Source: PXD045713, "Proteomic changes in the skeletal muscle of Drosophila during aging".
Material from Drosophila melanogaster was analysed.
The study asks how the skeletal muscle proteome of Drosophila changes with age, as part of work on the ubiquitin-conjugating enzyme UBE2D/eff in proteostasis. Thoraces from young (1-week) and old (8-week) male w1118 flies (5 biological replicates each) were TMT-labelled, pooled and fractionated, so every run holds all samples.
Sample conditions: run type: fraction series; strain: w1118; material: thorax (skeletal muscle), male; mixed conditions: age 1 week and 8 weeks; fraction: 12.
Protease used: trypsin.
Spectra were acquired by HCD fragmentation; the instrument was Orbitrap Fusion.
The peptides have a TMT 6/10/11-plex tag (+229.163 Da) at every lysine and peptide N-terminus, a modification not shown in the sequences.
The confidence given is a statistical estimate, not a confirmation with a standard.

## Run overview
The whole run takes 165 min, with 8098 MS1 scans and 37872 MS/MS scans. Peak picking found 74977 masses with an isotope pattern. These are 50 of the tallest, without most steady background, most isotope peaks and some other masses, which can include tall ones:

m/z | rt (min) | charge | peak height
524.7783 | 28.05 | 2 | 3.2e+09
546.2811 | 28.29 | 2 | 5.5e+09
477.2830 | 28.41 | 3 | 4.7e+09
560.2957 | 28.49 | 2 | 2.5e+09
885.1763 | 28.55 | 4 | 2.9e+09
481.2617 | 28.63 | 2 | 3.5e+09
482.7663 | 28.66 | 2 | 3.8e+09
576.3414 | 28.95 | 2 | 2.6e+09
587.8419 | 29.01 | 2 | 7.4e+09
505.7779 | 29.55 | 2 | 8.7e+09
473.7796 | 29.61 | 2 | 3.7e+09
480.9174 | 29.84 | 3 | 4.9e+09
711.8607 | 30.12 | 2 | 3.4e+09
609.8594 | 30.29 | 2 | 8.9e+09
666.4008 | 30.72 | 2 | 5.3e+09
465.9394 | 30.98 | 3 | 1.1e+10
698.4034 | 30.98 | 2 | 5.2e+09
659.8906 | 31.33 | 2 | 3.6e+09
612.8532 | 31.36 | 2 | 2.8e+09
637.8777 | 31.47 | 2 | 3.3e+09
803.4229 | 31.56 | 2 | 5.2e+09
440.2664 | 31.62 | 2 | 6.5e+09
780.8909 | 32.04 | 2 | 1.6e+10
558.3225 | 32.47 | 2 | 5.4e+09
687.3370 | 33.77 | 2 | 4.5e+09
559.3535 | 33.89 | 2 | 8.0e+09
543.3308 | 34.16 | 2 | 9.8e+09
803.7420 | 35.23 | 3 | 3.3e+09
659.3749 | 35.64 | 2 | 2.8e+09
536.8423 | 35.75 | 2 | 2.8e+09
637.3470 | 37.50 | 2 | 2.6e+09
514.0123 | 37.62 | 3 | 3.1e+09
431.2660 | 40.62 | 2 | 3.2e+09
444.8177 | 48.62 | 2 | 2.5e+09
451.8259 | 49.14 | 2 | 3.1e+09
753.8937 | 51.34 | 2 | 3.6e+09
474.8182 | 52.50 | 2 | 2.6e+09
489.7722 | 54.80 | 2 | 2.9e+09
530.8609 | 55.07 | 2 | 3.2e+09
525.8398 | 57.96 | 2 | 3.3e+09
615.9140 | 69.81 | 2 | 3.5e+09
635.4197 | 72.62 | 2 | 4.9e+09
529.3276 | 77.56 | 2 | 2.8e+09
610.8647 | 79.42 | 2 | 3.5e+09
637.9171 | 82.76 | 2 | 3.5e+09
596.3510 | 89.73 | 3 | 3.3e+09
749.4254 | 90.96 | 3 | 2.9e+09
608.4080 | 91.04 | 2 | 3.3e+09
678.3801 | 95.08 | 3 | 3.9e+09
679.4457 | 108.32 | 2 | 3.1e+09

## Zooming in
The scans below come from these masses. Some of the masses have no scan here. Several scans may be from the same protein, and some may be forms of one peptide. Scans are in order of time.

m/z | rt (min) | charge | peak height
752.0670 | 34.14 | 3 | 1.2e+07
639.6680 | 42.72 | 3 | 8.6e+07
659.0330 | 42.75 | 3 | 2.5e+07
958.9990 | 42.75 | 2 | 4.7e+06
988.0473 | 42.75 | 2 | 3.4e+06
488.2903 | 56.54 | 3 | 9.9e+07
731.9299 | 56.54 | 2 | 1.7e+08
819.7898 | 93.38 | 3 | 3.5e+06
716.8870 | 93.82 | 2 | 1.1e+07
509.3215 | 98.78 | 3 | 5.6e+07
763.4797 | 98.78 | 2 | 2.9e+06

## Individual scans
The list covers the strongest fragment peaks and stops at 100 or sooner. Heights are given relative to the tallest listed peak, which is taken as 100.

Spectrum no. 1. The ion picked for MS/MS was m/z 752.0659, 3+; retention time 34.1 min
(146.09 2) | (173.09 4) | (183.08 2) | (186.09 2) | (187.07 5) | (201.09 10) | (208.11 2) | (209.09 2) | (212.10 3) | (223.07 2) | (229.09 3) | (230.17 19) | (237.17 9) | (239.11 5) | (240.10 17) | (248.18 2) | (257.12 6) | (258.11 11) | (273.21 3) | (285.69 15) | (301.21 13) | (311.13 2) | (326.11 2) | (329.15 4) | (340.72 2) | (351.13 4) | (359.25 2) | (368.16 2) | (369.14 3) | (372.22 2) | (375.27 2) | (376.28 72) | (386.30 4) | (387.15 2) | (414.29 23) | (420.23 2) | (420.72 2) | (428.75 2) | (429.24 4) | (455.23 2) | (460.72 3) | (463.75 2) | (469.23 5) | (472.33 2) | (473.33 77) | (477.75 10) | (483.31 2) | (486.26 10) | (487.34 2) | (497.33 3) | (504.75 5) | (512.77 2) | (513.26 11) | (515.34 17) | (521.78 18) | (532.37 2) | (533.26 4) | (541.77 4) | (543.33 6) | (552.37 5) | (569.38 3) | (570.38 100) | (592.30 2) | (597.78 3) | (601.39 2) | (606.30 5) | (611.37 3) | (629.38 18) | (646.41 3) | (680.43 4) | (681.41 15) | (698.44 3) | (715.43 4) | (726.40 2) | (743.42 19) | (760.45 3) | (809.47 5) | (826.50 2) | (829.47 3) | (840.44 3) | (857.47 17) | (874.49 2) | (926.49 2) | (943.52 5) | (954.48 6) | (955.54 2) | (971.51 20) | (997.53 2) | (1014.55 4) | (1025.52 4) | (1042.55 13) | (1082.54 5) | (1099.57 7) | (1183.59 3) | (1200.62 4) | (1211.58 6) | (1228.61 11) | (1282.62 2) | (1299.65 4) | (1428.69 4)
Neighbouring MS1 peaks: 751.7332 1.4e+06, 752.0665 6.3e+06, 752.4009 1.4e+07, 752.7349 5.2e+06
Hits:
1) ALTNNNNAGEAEQQPPK [confident, 99%]
Source protein: Regulator of chromosome condensation (Rcc1, P25171)
Ions assigned: 570.38 is y3; 473.33 is y2; 376.28 is y1; 414.29 is b2; 971.51 is b7; 230.17 is whole tag; 743.42 is b5; 629.38 is b4; 857.47 is b6; 240.10 is int EQ-18; 515.34 is b3; 681.41 is y4-17; 285.69 is y3^2; 301.21 is b1; 1042.55 is b8; 1228.61 is b10; 258.11 is int EQ; 201.09 is int EA; 237.17 is y2^2; 1099.57 is b9; 954.48 is b7-17; 257.12 is int QQ; 1211.58 is b10-17; 552.37 is y3-18; 187.07 is int GE; 809.47 is y5-17; 943.52 is a7; 1082.54 is b9-17; 329.15 is int AEQ; 680.43 is y4-18; 1299.65 is b11; 173.09 is int EA-28; 1014.55 is a8; 1200.62 is a10; 1428.69 is b12; 715.43 is a5; 386.30 is a2; 1025.52 is b8-17; 273.21 is a1; 829.47 is a6; 698.44 is y4; 497.33 is b3-18; 840.44 is b6-17; 229.09 is int NN; 611.37 is b4-18; 826.50 is y5; 186.09 is int NA; 601.39 is a4; 1282.62 is b11-17; 183.08 is int EA-18; 955.54 is y6; 487.34 is a3; 311.13 is int AEQ-18; 359.25 is y1-17; 387.15 is int GEAE; 726.40 is b5-17

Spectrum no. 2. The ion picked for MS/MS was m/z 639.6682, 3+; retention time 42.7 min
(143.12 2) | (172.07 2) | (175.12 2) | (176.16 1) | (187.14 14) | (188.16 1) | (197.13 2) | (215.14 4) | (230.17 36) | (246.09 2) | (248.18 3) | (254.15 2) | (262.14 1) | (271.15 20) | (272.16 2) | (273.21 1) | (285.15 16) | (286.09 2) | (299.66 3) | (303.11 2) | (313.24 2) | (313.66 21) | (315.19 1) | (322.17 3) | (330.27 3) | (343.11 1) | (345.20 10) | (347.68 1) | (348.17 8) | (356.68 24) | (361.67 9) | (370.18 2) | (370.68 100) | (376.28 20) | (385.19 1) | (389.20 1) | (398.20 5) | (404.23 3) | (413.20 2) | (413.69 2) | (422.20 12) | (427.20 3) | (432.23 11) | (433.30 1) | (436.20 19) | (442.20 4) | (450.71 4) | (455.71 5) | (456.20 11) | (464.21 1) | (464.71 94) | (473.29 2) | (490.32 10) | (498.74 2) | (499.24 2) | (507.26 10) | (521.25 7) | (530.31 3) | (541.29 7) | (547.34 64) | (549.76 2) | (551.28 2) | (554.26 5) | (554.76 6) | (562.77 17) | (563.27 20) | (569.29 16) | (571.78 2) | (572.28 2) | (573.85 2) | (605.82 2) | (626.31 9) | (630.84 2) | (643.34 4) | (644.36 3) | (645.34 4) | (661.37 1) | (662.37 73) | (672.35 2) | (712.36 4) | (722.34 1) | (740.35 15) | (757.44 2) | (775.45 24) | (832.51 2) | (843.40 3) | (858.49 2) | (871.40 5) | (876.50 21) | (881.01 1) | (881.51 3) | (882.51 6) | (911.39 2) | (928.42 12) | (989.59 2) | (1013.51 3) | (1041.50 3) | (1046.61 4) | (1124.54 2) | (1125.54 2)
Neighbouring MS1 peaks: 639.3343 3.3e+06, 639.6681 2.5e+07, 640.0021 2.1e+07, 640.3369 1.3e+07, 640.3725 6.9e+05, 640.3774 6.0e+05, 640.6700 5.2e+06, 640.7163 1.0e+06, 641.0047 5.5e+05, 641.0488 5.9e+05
Hits:
1) DSHGNMGLTIDGNK [confident, 99%]
Source protein: Regulator of chromosome condensation (Rcc1, P25171)
Ions assigned: 370.68 is b5^2; 464.71 is b7^2; 662.37 is y4; 547.34 is y3; 230.17 is whole tag; 775.45 is y5; 313.66 is b4^2; 876.50 is y6; 376.28 is y1; 563.27 is b9-18^2 13C; 436.20 is b6^2; 562.77 is b9-18^2; 285.15 is b3^2; 569.29 is b3; 740.35 is b5; 187.14 is int LT-28; 928.42 is b7; 432.23 is b2; 456.20 is b7-17^2; 345.20 is b1; 490.32 is y2; 361.67 is b5-18^2; 626.31 is b4; 521.25 is b8^2; 541.29 is a3; 871.40 is b6; 455.71 is b7-18^2; 645.34 is y4-17; 712.36 is a5; 1046.61 is y8; 215.14 is int LT; 427.20 is b6-18^2; 1013.51 is a8; 404.23 is a2; 644.36 is y4-18; 1041.50 is b8; 843.40 is a6; 530.31 is y3-17; 989.59 is y7; 572.28 is b9^2 13C; 858.49 is y6-18; 473.29 is y2-17; 254.15 is int GLT-18; 246.09 is int NM; 272.16 is int GLT; 571.78 is b9^2; 1125.54 is b9-18 13C; 551.28 is b3-18; 172.07 is int GN; 303.11 is int GNM; 1124.54 is b9-18; 197.13 is int LT-18; 757.44 is y5-18; 911.39 is b7-17; 722.34 is b5-18

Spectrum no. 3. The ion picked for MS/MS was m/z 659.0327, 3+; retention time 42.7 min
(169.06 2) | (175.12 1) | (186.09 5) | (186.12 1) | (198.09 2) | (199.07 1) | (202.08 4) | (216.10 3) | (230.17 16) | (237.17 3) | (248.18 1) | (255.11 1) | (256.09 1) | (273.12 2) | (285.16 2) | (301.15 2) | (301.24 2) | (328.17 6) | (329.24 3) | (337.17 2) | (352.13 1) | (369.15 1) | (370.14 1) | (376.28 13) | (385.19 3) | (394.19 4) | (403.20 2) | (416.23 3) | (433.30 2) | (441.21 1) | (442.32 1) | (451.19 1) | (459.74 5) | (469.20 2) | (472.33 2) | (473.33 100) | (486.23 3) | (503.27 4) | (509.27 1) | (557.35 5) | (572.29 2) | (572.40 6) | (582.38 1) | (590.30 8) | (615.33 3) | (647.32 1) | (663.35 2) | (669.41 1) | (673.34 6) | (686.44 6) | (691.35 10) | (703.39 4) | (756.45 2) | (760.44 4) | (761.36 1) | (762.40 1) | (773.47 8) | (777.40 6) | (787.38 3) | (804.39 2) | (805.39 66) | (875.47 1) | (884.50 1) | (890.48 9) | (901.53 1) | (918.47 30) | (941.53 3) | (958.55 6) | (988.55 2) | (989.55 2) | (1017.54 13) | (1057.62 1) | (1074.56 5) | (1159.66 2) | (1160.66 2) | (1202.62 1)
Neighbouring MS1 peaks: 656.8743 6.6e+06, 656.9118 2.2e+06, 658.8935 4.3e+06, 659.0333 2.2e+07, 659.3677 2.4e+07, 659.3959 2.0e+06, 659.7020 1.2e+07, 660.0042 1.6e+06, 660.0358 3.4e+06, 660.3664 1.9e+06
Hits:
1) GESSTNIVGQSNVPK [confident, 99%]
Source protein: Exocyst complex component 7 (Exo70, Q9VSJ8)
Ions assigned: 473.33 is y2; 805.39 is b6; 918.47 is b7; 230.17 is whole tag; 1017.54 is b8; 376.28 is y1; 691.35 is b5; 890.48 is a7; 773.47 is y5; 590.30 is b4; 572.40 is y3; 958.55 is y7; 686.44 is y4; 777.40 is a6; 673.34 is b5-18; 1074.56 is b9; 186.09 is int GQ; 503.27 is b3; 202.08 is int SN; 787.38 is b6-18; 416.23 is b2; 941.53 is y7-17; 237.17 is y2^2; 216.10 is int TN; 572.29 is b4-18; 301.15 is int SNV; 989.55 is a8; 198.09 is int TN-18; 285.16 is int VGQ; 273.12 is int GQS; 756.45 is y5-17; 663.35 is a5; 255.11 is int GQS-18; 884.50 is y6-17; 1202.62 is b10; 901.53 is y6; 1057.62 is y8; 669.41 is y4-17
Further peaks fit a co-eluting peptide: VIDTPEGK [z=2] - 433.30 is y2; 442.32 is b2; 557.35 is b3; 760.44 is y5; 875.47 is y6; 988.55 is y7

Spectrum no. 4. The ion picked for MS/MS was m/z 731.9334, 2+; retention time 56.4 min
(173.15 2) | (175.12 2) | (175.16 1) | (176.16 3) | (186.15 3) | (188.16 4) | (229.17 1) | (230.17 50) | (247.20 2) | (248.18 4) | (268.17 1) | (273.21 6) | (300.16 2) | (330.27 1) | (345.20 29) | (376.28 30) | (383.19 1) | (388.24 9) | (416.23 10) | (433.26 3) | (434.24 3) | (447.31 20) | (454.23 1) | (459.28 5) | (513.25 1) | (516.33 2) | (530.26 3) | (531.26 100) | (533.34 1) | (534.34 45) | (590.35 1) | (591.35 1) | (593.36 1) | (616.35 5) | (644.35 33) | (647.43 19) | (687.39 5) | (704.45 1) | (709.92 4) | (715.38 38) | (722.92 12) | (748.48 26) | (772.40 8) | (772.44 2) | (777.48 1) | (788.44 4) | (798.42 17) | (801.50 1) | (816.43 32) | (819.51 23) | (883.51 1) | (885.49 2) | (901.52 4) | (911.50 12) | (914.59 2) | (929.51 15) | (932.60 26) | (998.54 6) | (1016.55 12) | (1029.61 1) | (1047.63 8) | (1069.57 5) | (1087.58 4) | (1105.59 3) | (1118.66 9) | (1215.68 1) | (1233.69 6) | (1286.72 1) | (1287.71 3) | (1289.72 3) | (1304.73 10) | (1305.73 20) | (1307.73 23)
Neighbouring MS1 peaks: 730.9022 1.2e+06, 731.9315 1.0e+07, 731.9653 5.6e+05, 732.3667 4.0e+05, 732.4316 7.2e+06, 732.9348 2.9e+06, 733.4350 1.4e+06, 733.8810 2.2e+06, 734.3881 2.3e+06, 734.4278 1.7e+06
Hits:
1) DADLATISAK [probable, 90%]
Source protein: LD45195p (Non2, Q9VZY0)
Ions assigned: 531.26 is b3; 230.17 is whole tag; 534.34 is y3; 715.38 is b5; 644.35 is b4; 816.43 is b6; 376.28 is y1; 345.20 is b1; 748.48 is y5; 932.60 is y7; 819.51 is y6; 447.31 is y2; 647.43 is y4; 798.42 is b6-18; 929.51 is b7; 722.92 is precursor-18^2; 911.50 is b7-18; 1016.55 is b8; 416.23 is b2; 1118.66 is y9; 388.24 is a2; 1047.63 is y8; 998.54 is b8-18; 616.35 is a4; 687.39 is a5; 1069.57 is b9-18; 788.44 is a6; 1087.58 is b9; 901.52 is a7; 300.16 is int ADL; 516.33 is y3-18; 914.59 is y7-18; 801.50 is y6-18; 513.25 is b3-18; 1029.61 is y8-18

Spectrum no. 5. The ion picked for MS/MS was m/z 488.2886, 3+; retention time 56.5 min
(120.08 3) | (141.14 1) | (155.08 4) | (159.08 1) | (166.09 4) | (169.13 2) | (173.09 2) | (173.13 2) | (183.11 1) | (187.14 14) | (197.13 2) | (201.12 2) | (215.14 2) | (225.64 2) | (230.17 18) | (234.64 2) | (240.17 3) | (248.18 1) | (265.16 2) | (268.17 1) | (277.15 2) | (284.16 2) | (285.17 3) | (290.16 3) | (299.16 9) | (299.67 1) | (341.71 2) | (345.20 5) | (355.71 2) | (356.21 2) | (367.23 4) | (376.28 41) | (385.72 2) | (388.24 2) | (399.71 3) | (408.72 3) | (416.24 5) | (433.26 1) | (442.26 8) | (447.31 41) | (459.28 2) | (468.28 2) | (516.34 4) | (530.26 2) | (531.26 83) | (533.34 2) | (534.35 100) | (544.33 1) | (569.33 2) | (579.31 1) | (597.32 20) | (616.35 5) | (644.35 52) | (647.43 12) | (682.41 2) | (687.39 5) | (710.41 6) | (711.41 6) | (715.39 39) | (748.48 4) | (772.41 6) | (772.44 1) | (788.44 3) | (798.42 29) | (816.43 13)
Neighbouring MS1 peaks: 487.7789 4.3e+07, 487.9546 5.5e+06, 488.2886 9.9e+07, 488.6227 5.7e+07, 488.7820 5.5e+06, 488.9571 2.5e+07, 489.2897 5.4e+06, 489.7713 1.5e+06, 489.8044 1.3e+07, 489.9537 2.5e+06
The same neutral mass as scan 4, in a different charge state and at about the same time. Shared peaks include scan 4's b4, b5, b6, y1, y2, y3, y4 and y5.
Hits:
1) DADLATISAK [confident, 99%]
Source protein: LD45195p (Non2, Q9VZY0)
Ions assigned: 534.35 is y3; 531.26 is b3; 644.35 is b4; 376.28 is y1; 447.31 is y2; 715.39 is b5; 798.42 is b6-18; 230.17 is whole tag; 187.14 is int TI-28; 816.43 is b6; 647.43 is y4; 416.24 is b2; 345.20 is b1; 687.39 is a5; 616.35 is a4; 516.34 is y3-18; 748.48 is y5; 155.08 is int AT-18; 788.44 is a6; 201.12 is int IS; 215.14 is int TI; 388.24 is a2; 173.09 is int AT; 173.13 is int IS-28; 197.13 is int TI-18; 159.08 is int SA; 183.11 is int IS-18

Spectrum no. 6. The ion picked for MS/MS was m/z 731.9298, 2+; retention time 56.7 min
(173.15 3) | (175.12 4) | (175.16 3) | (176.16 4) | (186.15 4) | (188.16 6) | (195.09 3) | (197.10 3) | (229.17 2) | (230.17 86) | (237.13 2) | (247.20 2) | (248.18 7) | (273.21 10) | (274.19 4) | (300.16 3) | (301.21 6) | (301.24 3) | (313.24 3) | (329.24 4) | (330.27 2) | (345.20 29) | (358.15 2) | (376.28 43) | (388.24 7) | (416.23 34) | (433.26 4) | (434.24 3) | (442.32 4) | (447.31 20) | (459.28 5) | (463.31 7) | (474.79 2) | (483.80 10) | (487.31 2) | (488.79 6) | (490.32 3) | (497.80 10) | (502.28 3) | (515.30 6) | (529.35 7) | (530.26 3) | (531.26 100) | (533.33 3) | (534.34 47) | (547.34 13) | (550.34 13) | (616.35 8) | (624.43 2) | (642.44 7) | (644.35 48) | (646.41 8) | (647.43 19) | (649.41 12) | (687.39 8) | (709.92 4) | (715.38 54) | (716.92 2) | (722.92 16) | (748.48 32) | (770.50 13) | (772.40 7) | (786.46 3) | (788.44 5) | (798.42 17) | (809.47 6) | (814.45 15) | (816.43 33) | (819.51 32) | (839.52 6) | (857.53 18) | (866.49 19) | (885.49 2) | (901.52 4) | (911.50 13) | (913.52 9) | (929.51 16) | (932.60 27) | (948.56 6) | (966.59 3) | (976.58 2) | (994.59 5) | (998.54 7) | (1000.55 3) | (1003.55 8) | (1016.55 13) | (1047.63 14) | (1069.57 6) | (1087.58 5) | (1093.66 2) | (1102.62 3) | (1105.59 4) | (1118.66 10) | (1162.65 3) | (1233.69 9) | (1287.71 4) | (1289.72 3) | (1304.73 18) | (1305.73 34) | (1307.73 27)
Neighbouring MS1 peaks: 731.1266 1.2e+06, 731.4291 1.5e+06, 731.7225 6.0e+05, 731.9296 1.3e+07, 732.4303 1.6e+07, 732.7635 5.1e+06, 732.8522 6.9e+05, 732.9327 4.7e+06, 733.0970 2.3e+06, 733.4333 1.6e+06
Same neutral mass as scan 5, in a different charge state and at about the same time. The peaks in common include that scan's b4, b5, b6, y1, y2, y3, y4 and y5.
Hits:
1) DADLATISAK [confident, 99%]
Source protein: LD45195p (Non2, Q9VZY0)
Ions assigned: 531.26 is b3; 230.17 is whole tag; 715.38 is b5; 644.35 is b4; 534.34 is y3; 376.28 is y1; 416.23 is b2; 816.43 is b6; 748.48 is y5; 819.51 is y6; 345.20 is b1; 932.60 is y7; 447.31 is y2; 647.43 is y4; 798.42 is b6-18; 722.92 is precursor-18^2; 929.51 is b7; 1047.63 is y8; 911.50 is b7-18; 1016.55 is b8; 1118.66 is y9; 616.35 is a4; 687.39 is a5; 388.24 is a2; 998.54 is b8-18; 1069.57 is b9-18; 788.44 is a6; 1087.58 is b9; 901.52 is a7; 300.16 is int ADL

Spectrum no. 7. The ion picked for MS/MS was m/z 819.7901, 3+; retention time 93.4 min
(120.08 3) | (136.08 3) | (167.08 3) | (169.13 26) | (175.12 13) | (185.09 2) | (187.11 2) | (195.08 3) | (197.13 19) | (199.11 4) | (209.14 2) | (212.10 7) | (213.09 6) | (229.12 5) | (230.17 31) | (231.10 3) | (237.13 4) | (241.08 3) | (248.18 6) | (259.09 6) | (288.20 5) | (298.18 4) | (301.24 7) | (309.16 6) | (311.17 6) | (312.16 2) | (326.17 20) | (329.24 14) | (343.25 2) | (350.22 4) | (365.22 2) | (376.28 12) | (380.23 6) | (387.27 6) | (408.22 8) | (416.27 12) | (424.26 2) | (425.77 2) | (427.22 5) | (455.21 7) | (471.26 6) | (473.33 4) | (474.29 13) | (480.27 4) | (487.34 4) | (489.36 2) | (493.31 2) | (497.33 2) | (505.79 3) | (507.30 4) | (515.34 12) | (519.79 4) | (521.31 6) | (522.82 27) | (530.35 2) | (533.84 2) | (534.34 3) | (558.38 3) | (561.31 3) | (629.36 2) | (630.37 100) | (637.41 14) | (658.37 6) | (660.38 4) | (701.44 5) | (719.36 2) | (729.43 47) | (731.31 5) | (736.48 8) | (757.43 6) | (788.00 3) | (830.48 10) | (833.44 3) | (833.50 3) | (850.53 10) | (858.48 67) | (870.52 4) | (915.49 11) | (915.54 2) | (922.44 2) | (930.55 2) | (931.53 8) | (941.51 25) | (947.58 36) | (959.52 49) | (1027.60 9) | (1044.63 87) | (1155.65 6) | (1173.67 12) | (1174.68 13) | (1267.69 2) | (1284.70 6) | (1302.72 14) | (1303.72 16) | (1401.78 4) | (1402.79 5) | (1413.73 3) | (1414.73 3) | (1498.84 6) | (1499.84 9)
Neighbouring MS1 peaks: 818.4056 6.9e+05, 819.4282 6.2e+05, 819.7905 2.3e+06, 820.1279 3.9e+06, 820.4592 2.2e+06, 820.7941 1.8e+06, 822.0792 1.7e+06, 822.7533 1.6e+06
Hits:
1) VSVDVETPVEEPPNVIHVLR [confident, 99%]
Source protein: LD36051p (CG10057, Q9VBX4)
Ions assigned: 630.37 is b4; 1044.63 is y9; 858.48 is b6; 959.52 is b7; 729.43 is b5; 947.58 is y8; 230.17 is whole tag; 522.82 is y9^2; 169.13 is int PV-28; 941.51 is b7-18; 326.17 is int PVE; 197.13 is int PV; 1303.72 is y11 13C; 637.41 is y5; 329.24 is b1; 1302.72 is y11; 474.29 is y8^2; 1174.68 is y10 13C; 175.12 is y1; 515.34 is b3; 1173.67 is y10; 416.27 is b2; 830.48 is a6; 850.53 is y7; 1499.84 is y13 13C; 1027.60 is y9-17; 931.53 is a7; 736.48 is y6; 408.22 is int PPNV; 455.21 is int PVEE; 212.10 is int PN; 301.24 is a1; 521.31 is int PPNVI; 213.09 is int ET-18; 1498.84 is y13; 658.37 is int PPNVIH; 387.27 is y3; 311.17 is int PNV; 259.09 is int EE; 309.16 is int PPN; 1155.65 is b9; 1284.70 is b10; 288.20 is y2; 427.22 is int VETP; 229.12 is int VE; 701.44 is a5; 1402.79 is y12 13C; 507.30 is y4-17; 487.34 is a3; 350.22 is int VIH; 199.11 is int TP; 237.13 is int HV; 1401.78 is y12; 660.38 is int PNVIHV; 298.18 is int TPV; 1414.73 is b11 13C; 561.31 is int PNVIH; 1413.73 is b11; 241.08 is int EE-18; 231.10 is int ET; 833.50 is y7-17; 424.26 is int PNVI; 930.55 is y8-17; 209.14 is int HV-28; 425.77 is y7^2; 497.33 is b3-18; 187.11 is int SV

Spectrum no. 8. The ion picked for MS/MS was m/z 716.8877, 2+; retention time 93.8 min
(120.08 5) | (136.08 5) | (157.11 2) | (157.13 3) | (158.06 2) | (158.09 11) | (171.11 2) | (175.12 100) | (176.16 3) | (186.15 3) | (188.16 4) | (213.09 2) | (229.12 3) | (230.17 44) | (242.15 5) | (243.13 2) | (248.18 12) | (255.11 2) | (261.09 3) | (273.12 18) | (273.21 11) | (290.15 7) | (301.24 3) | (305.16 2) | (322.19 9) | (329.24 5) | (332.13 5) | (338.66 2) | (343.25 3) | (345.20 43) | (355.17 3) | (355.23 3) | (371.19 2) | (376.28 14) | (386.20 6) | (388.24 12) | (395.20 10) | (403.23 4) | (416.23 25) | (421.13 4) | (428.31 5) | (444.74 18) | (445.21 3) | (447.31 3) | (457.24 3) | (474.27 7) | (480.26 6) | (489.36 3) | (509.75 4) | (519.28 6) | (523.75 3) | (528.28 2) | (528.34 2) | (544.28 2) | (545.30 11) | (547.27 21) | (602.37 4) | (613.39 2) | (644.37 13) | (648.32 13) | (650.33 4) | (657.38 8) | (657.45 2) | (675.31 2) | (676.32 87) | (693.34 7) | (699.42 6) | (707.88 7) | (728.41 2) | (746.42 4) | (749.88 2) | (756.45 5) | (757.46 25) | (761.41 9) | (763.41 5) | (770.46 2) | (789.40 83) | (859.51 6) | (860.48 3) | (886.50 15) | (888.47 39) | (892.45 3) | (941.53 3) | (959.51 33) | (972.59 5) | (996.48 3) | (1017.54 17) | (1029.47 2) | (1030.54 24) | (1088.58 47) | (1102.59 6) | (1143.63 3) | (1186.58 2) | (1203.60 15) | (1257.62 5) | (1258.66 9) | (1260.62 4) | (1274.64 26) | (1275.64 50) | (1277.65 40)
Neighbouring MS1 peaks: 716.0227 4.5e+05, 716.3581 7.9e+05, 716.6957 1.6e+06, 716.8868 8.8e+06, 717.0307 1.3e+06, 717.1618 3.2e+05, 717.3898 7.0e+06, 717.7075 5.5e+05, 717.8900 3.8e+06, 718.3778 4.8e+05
Hits:
1) DAMEIVAAIDR [confident, 99%]
Source protein: E3 ubiquitin-protein ligase UBR1 (Ubr1, Q9VX91)
Ions assigned: 175.12 is y1; 676.32 is b4; 789.40 is b5; 1088.58 is y10; 230.17 is whole tag; 345.20 is b1; 888.47 is b6; 959.51 is b7; 416.23 is b2; 757.46 is y7; 1030.54 is b8; 547.27 is b3; 273.12 is y2-17; 1017.54 is y9; 886.50 is y8; 644.37 is y6; 648.32 is a4; 388.24 is a2; 545.30 is y5; 158.09 is y1-17; 1258.66 is b10; 761.41 is a5; 290.15 is y2; 474.27 is y4; 707.88 is precursor-18^2; 519.28 is a3; 386.20 is y3-17; 242.15 is int VAA; 332.13 is int AME; 403.23 is y3; 457.24 is y4-17; 229.12 is int ID; 445.21 is int AMEI; 860.48 is a6; 1143.63 is b9; 261.09 is int ME; 355.23 is int IVAA; 157.11 is y1-18; 528.28 is y5-17; 371.19 is int AAID; 171.11 is int VA; 243.13 is int EI

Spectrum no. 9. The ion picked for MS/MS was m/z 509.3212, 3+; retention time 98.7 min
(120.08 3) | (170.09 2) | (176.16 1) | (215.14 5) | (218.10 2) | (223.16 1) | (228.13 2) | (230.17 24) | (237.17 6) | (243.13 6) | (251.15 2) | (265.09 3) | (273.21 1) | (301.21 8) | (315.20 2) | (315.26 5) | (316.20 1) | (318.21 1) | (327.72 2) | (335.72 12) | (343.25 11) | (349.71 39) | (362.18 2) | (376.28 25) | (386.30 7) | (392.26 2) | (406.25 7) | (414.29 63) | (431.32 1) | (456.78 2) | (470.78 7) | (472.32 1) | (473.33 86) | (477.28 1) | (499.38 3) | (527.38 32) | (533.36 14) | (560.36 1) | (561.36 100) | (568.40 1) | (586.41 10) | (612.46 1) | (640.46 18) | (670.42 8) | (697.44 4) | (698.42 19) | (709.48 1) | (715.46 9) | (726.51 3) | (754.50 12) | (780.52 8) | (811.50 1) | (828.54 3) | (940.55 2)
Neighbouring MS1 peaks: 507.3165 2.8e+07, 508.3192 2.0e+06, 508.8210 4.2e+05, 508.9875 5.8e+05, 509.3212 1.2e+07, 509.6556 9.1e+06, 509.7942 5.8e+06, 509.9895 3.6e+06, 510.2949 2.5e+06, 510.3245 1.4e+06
Hits:
1) IAFHLELPK [confident, 99%]
Source protein: Regulator of chromosome condensation (Rcc1, P25171)
Ions assigned: 561.36 is b3; 473.33 is y2; 414.29 is b2; 349.71 is b4^2; 376.28 is y1; 230.17 is whole tag; 698.42 is b4; 533.36 is a3; 343.25 is b1; 586.41 is y3; 715.46 is y4; 670.42 is a4; 470.78 is b6^2; 386.30 is a2; 406.25 is b5^2; 243.13 is int LE; 237.17 is y2^2; 315.26 is a1; 215.14 is int LE-28; 697.44 is y4-18; 120.08 is immonium F; 828.54 is y5; 940.55 is b6; 251.15 is int HL; 811.50 is b5; 223.16 is int HL-28; 568.40 is y3-18

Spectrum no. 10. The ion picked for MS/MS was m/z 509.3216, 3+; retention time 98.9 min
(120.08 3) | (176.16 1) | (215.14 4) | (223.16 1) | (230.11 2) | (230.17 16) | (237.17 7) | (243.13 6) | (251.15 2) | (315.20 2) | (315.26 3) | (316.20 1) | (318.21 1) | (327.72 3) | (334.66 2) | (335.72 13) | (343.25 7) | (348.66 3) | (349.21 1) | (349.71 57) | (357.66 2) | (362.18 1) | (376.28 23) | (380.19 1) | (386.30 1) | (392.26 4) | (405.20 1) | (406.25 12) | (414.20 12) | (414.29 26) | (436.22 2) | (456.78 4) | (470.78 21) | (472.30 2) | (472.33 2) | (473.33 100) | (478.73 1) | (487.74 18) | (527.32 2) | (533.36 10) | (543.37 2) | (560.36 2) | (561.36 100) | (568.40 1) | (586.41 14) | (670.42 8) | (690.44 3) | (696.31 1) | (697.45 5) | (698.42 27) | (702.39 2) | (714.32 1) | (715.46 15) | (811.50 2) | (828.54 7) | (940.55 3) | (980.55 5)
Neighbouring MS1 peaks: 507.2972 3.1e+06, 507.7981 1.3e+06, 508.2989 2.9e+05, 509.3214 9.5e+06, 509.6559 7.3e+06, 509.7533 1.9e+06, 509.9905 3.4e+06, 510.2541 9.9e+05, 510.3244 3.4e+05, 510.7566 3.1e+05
Same precursor as scan 9 and at about the same time. The peaks in common include scan 9's b6, b6^2, y1, y2, y2^2, y3, y4 and y5.
Hits:
1) IAFHLELPK [confident, 99%]
Source protein: Regulator of chromosome condensation (Rcc1, P25171)
Ions assigned: 561.36 is b3; 473.33 is y2; 349.71 is b4^2; 698.42 is b4; 414.29 is b2; 376.28 is y1; 470.78 is b6^2; 230.17 is whole tag; 715.46 is y4; 586.41 is y3; 406.25 is b5^2; 533.36 is a3; 670.42 is a4; 343.25 is b1; 237.17 is y2^2; 828.54 is y5; 243.13 is int LE; 697.45 is y4-18; 215.14 is int LE-28; 940.55 is b6; 315.26 is a1; 120.08 is immonium F; 811.50 is b5; 251.15 is int HL; 527.32 is b7^2; 386.30 is a2; 568.40 is y3-18; 362.18 is int HLE-18; 223.16 is int HL-28; 380.19 is int HLE

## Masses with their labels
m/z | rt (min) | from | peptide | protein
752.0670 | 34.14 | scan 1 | ALTNNNNAGEAEQQPPK | Rcc1
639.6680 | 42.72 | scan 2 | DSHGNMGLTIDGNK | Rcc1
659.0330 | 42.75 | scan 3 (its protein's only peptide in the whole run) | GESSTNIVGQSNVPK | Exo70 (rests on one peptide)
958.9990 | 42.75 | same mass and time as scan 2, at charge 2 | DSHGNMGLTIDGNK | Rcc1
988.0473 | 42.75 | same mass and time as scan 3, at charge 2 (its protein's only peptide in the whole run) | GESSTNIVGQSNVPK | Exo70 (rests on one peptide)
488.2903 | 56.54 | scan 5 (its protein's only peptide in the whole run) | DADLATISAK | Non2 (rests on one peptide)
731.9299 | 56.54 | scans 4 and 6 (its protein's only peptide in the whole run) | DADLATISAK | Non2 (rests on one peptide)
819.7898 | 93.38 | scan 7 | VSVDVETPVEEPPNVIHVLR | LD36051p (Q9VBX4)
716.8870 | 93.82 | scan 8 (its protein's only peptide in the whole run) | DAMEIVAAIDR | Ubr1 (rests on one peptide)
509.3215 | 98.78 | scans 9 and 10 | IAFHLELPK | Rcc1
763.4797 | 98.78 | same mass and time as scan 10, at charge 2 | IAFHLELPK | Rcc1

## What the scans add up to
- Scans 1, 2, 9 and 10: 3 peptides of Regulator of chromosome condensation (Rcc1, P25171). These scans cover residues 6-22, 28-36 and 155-168 of its 547 residues.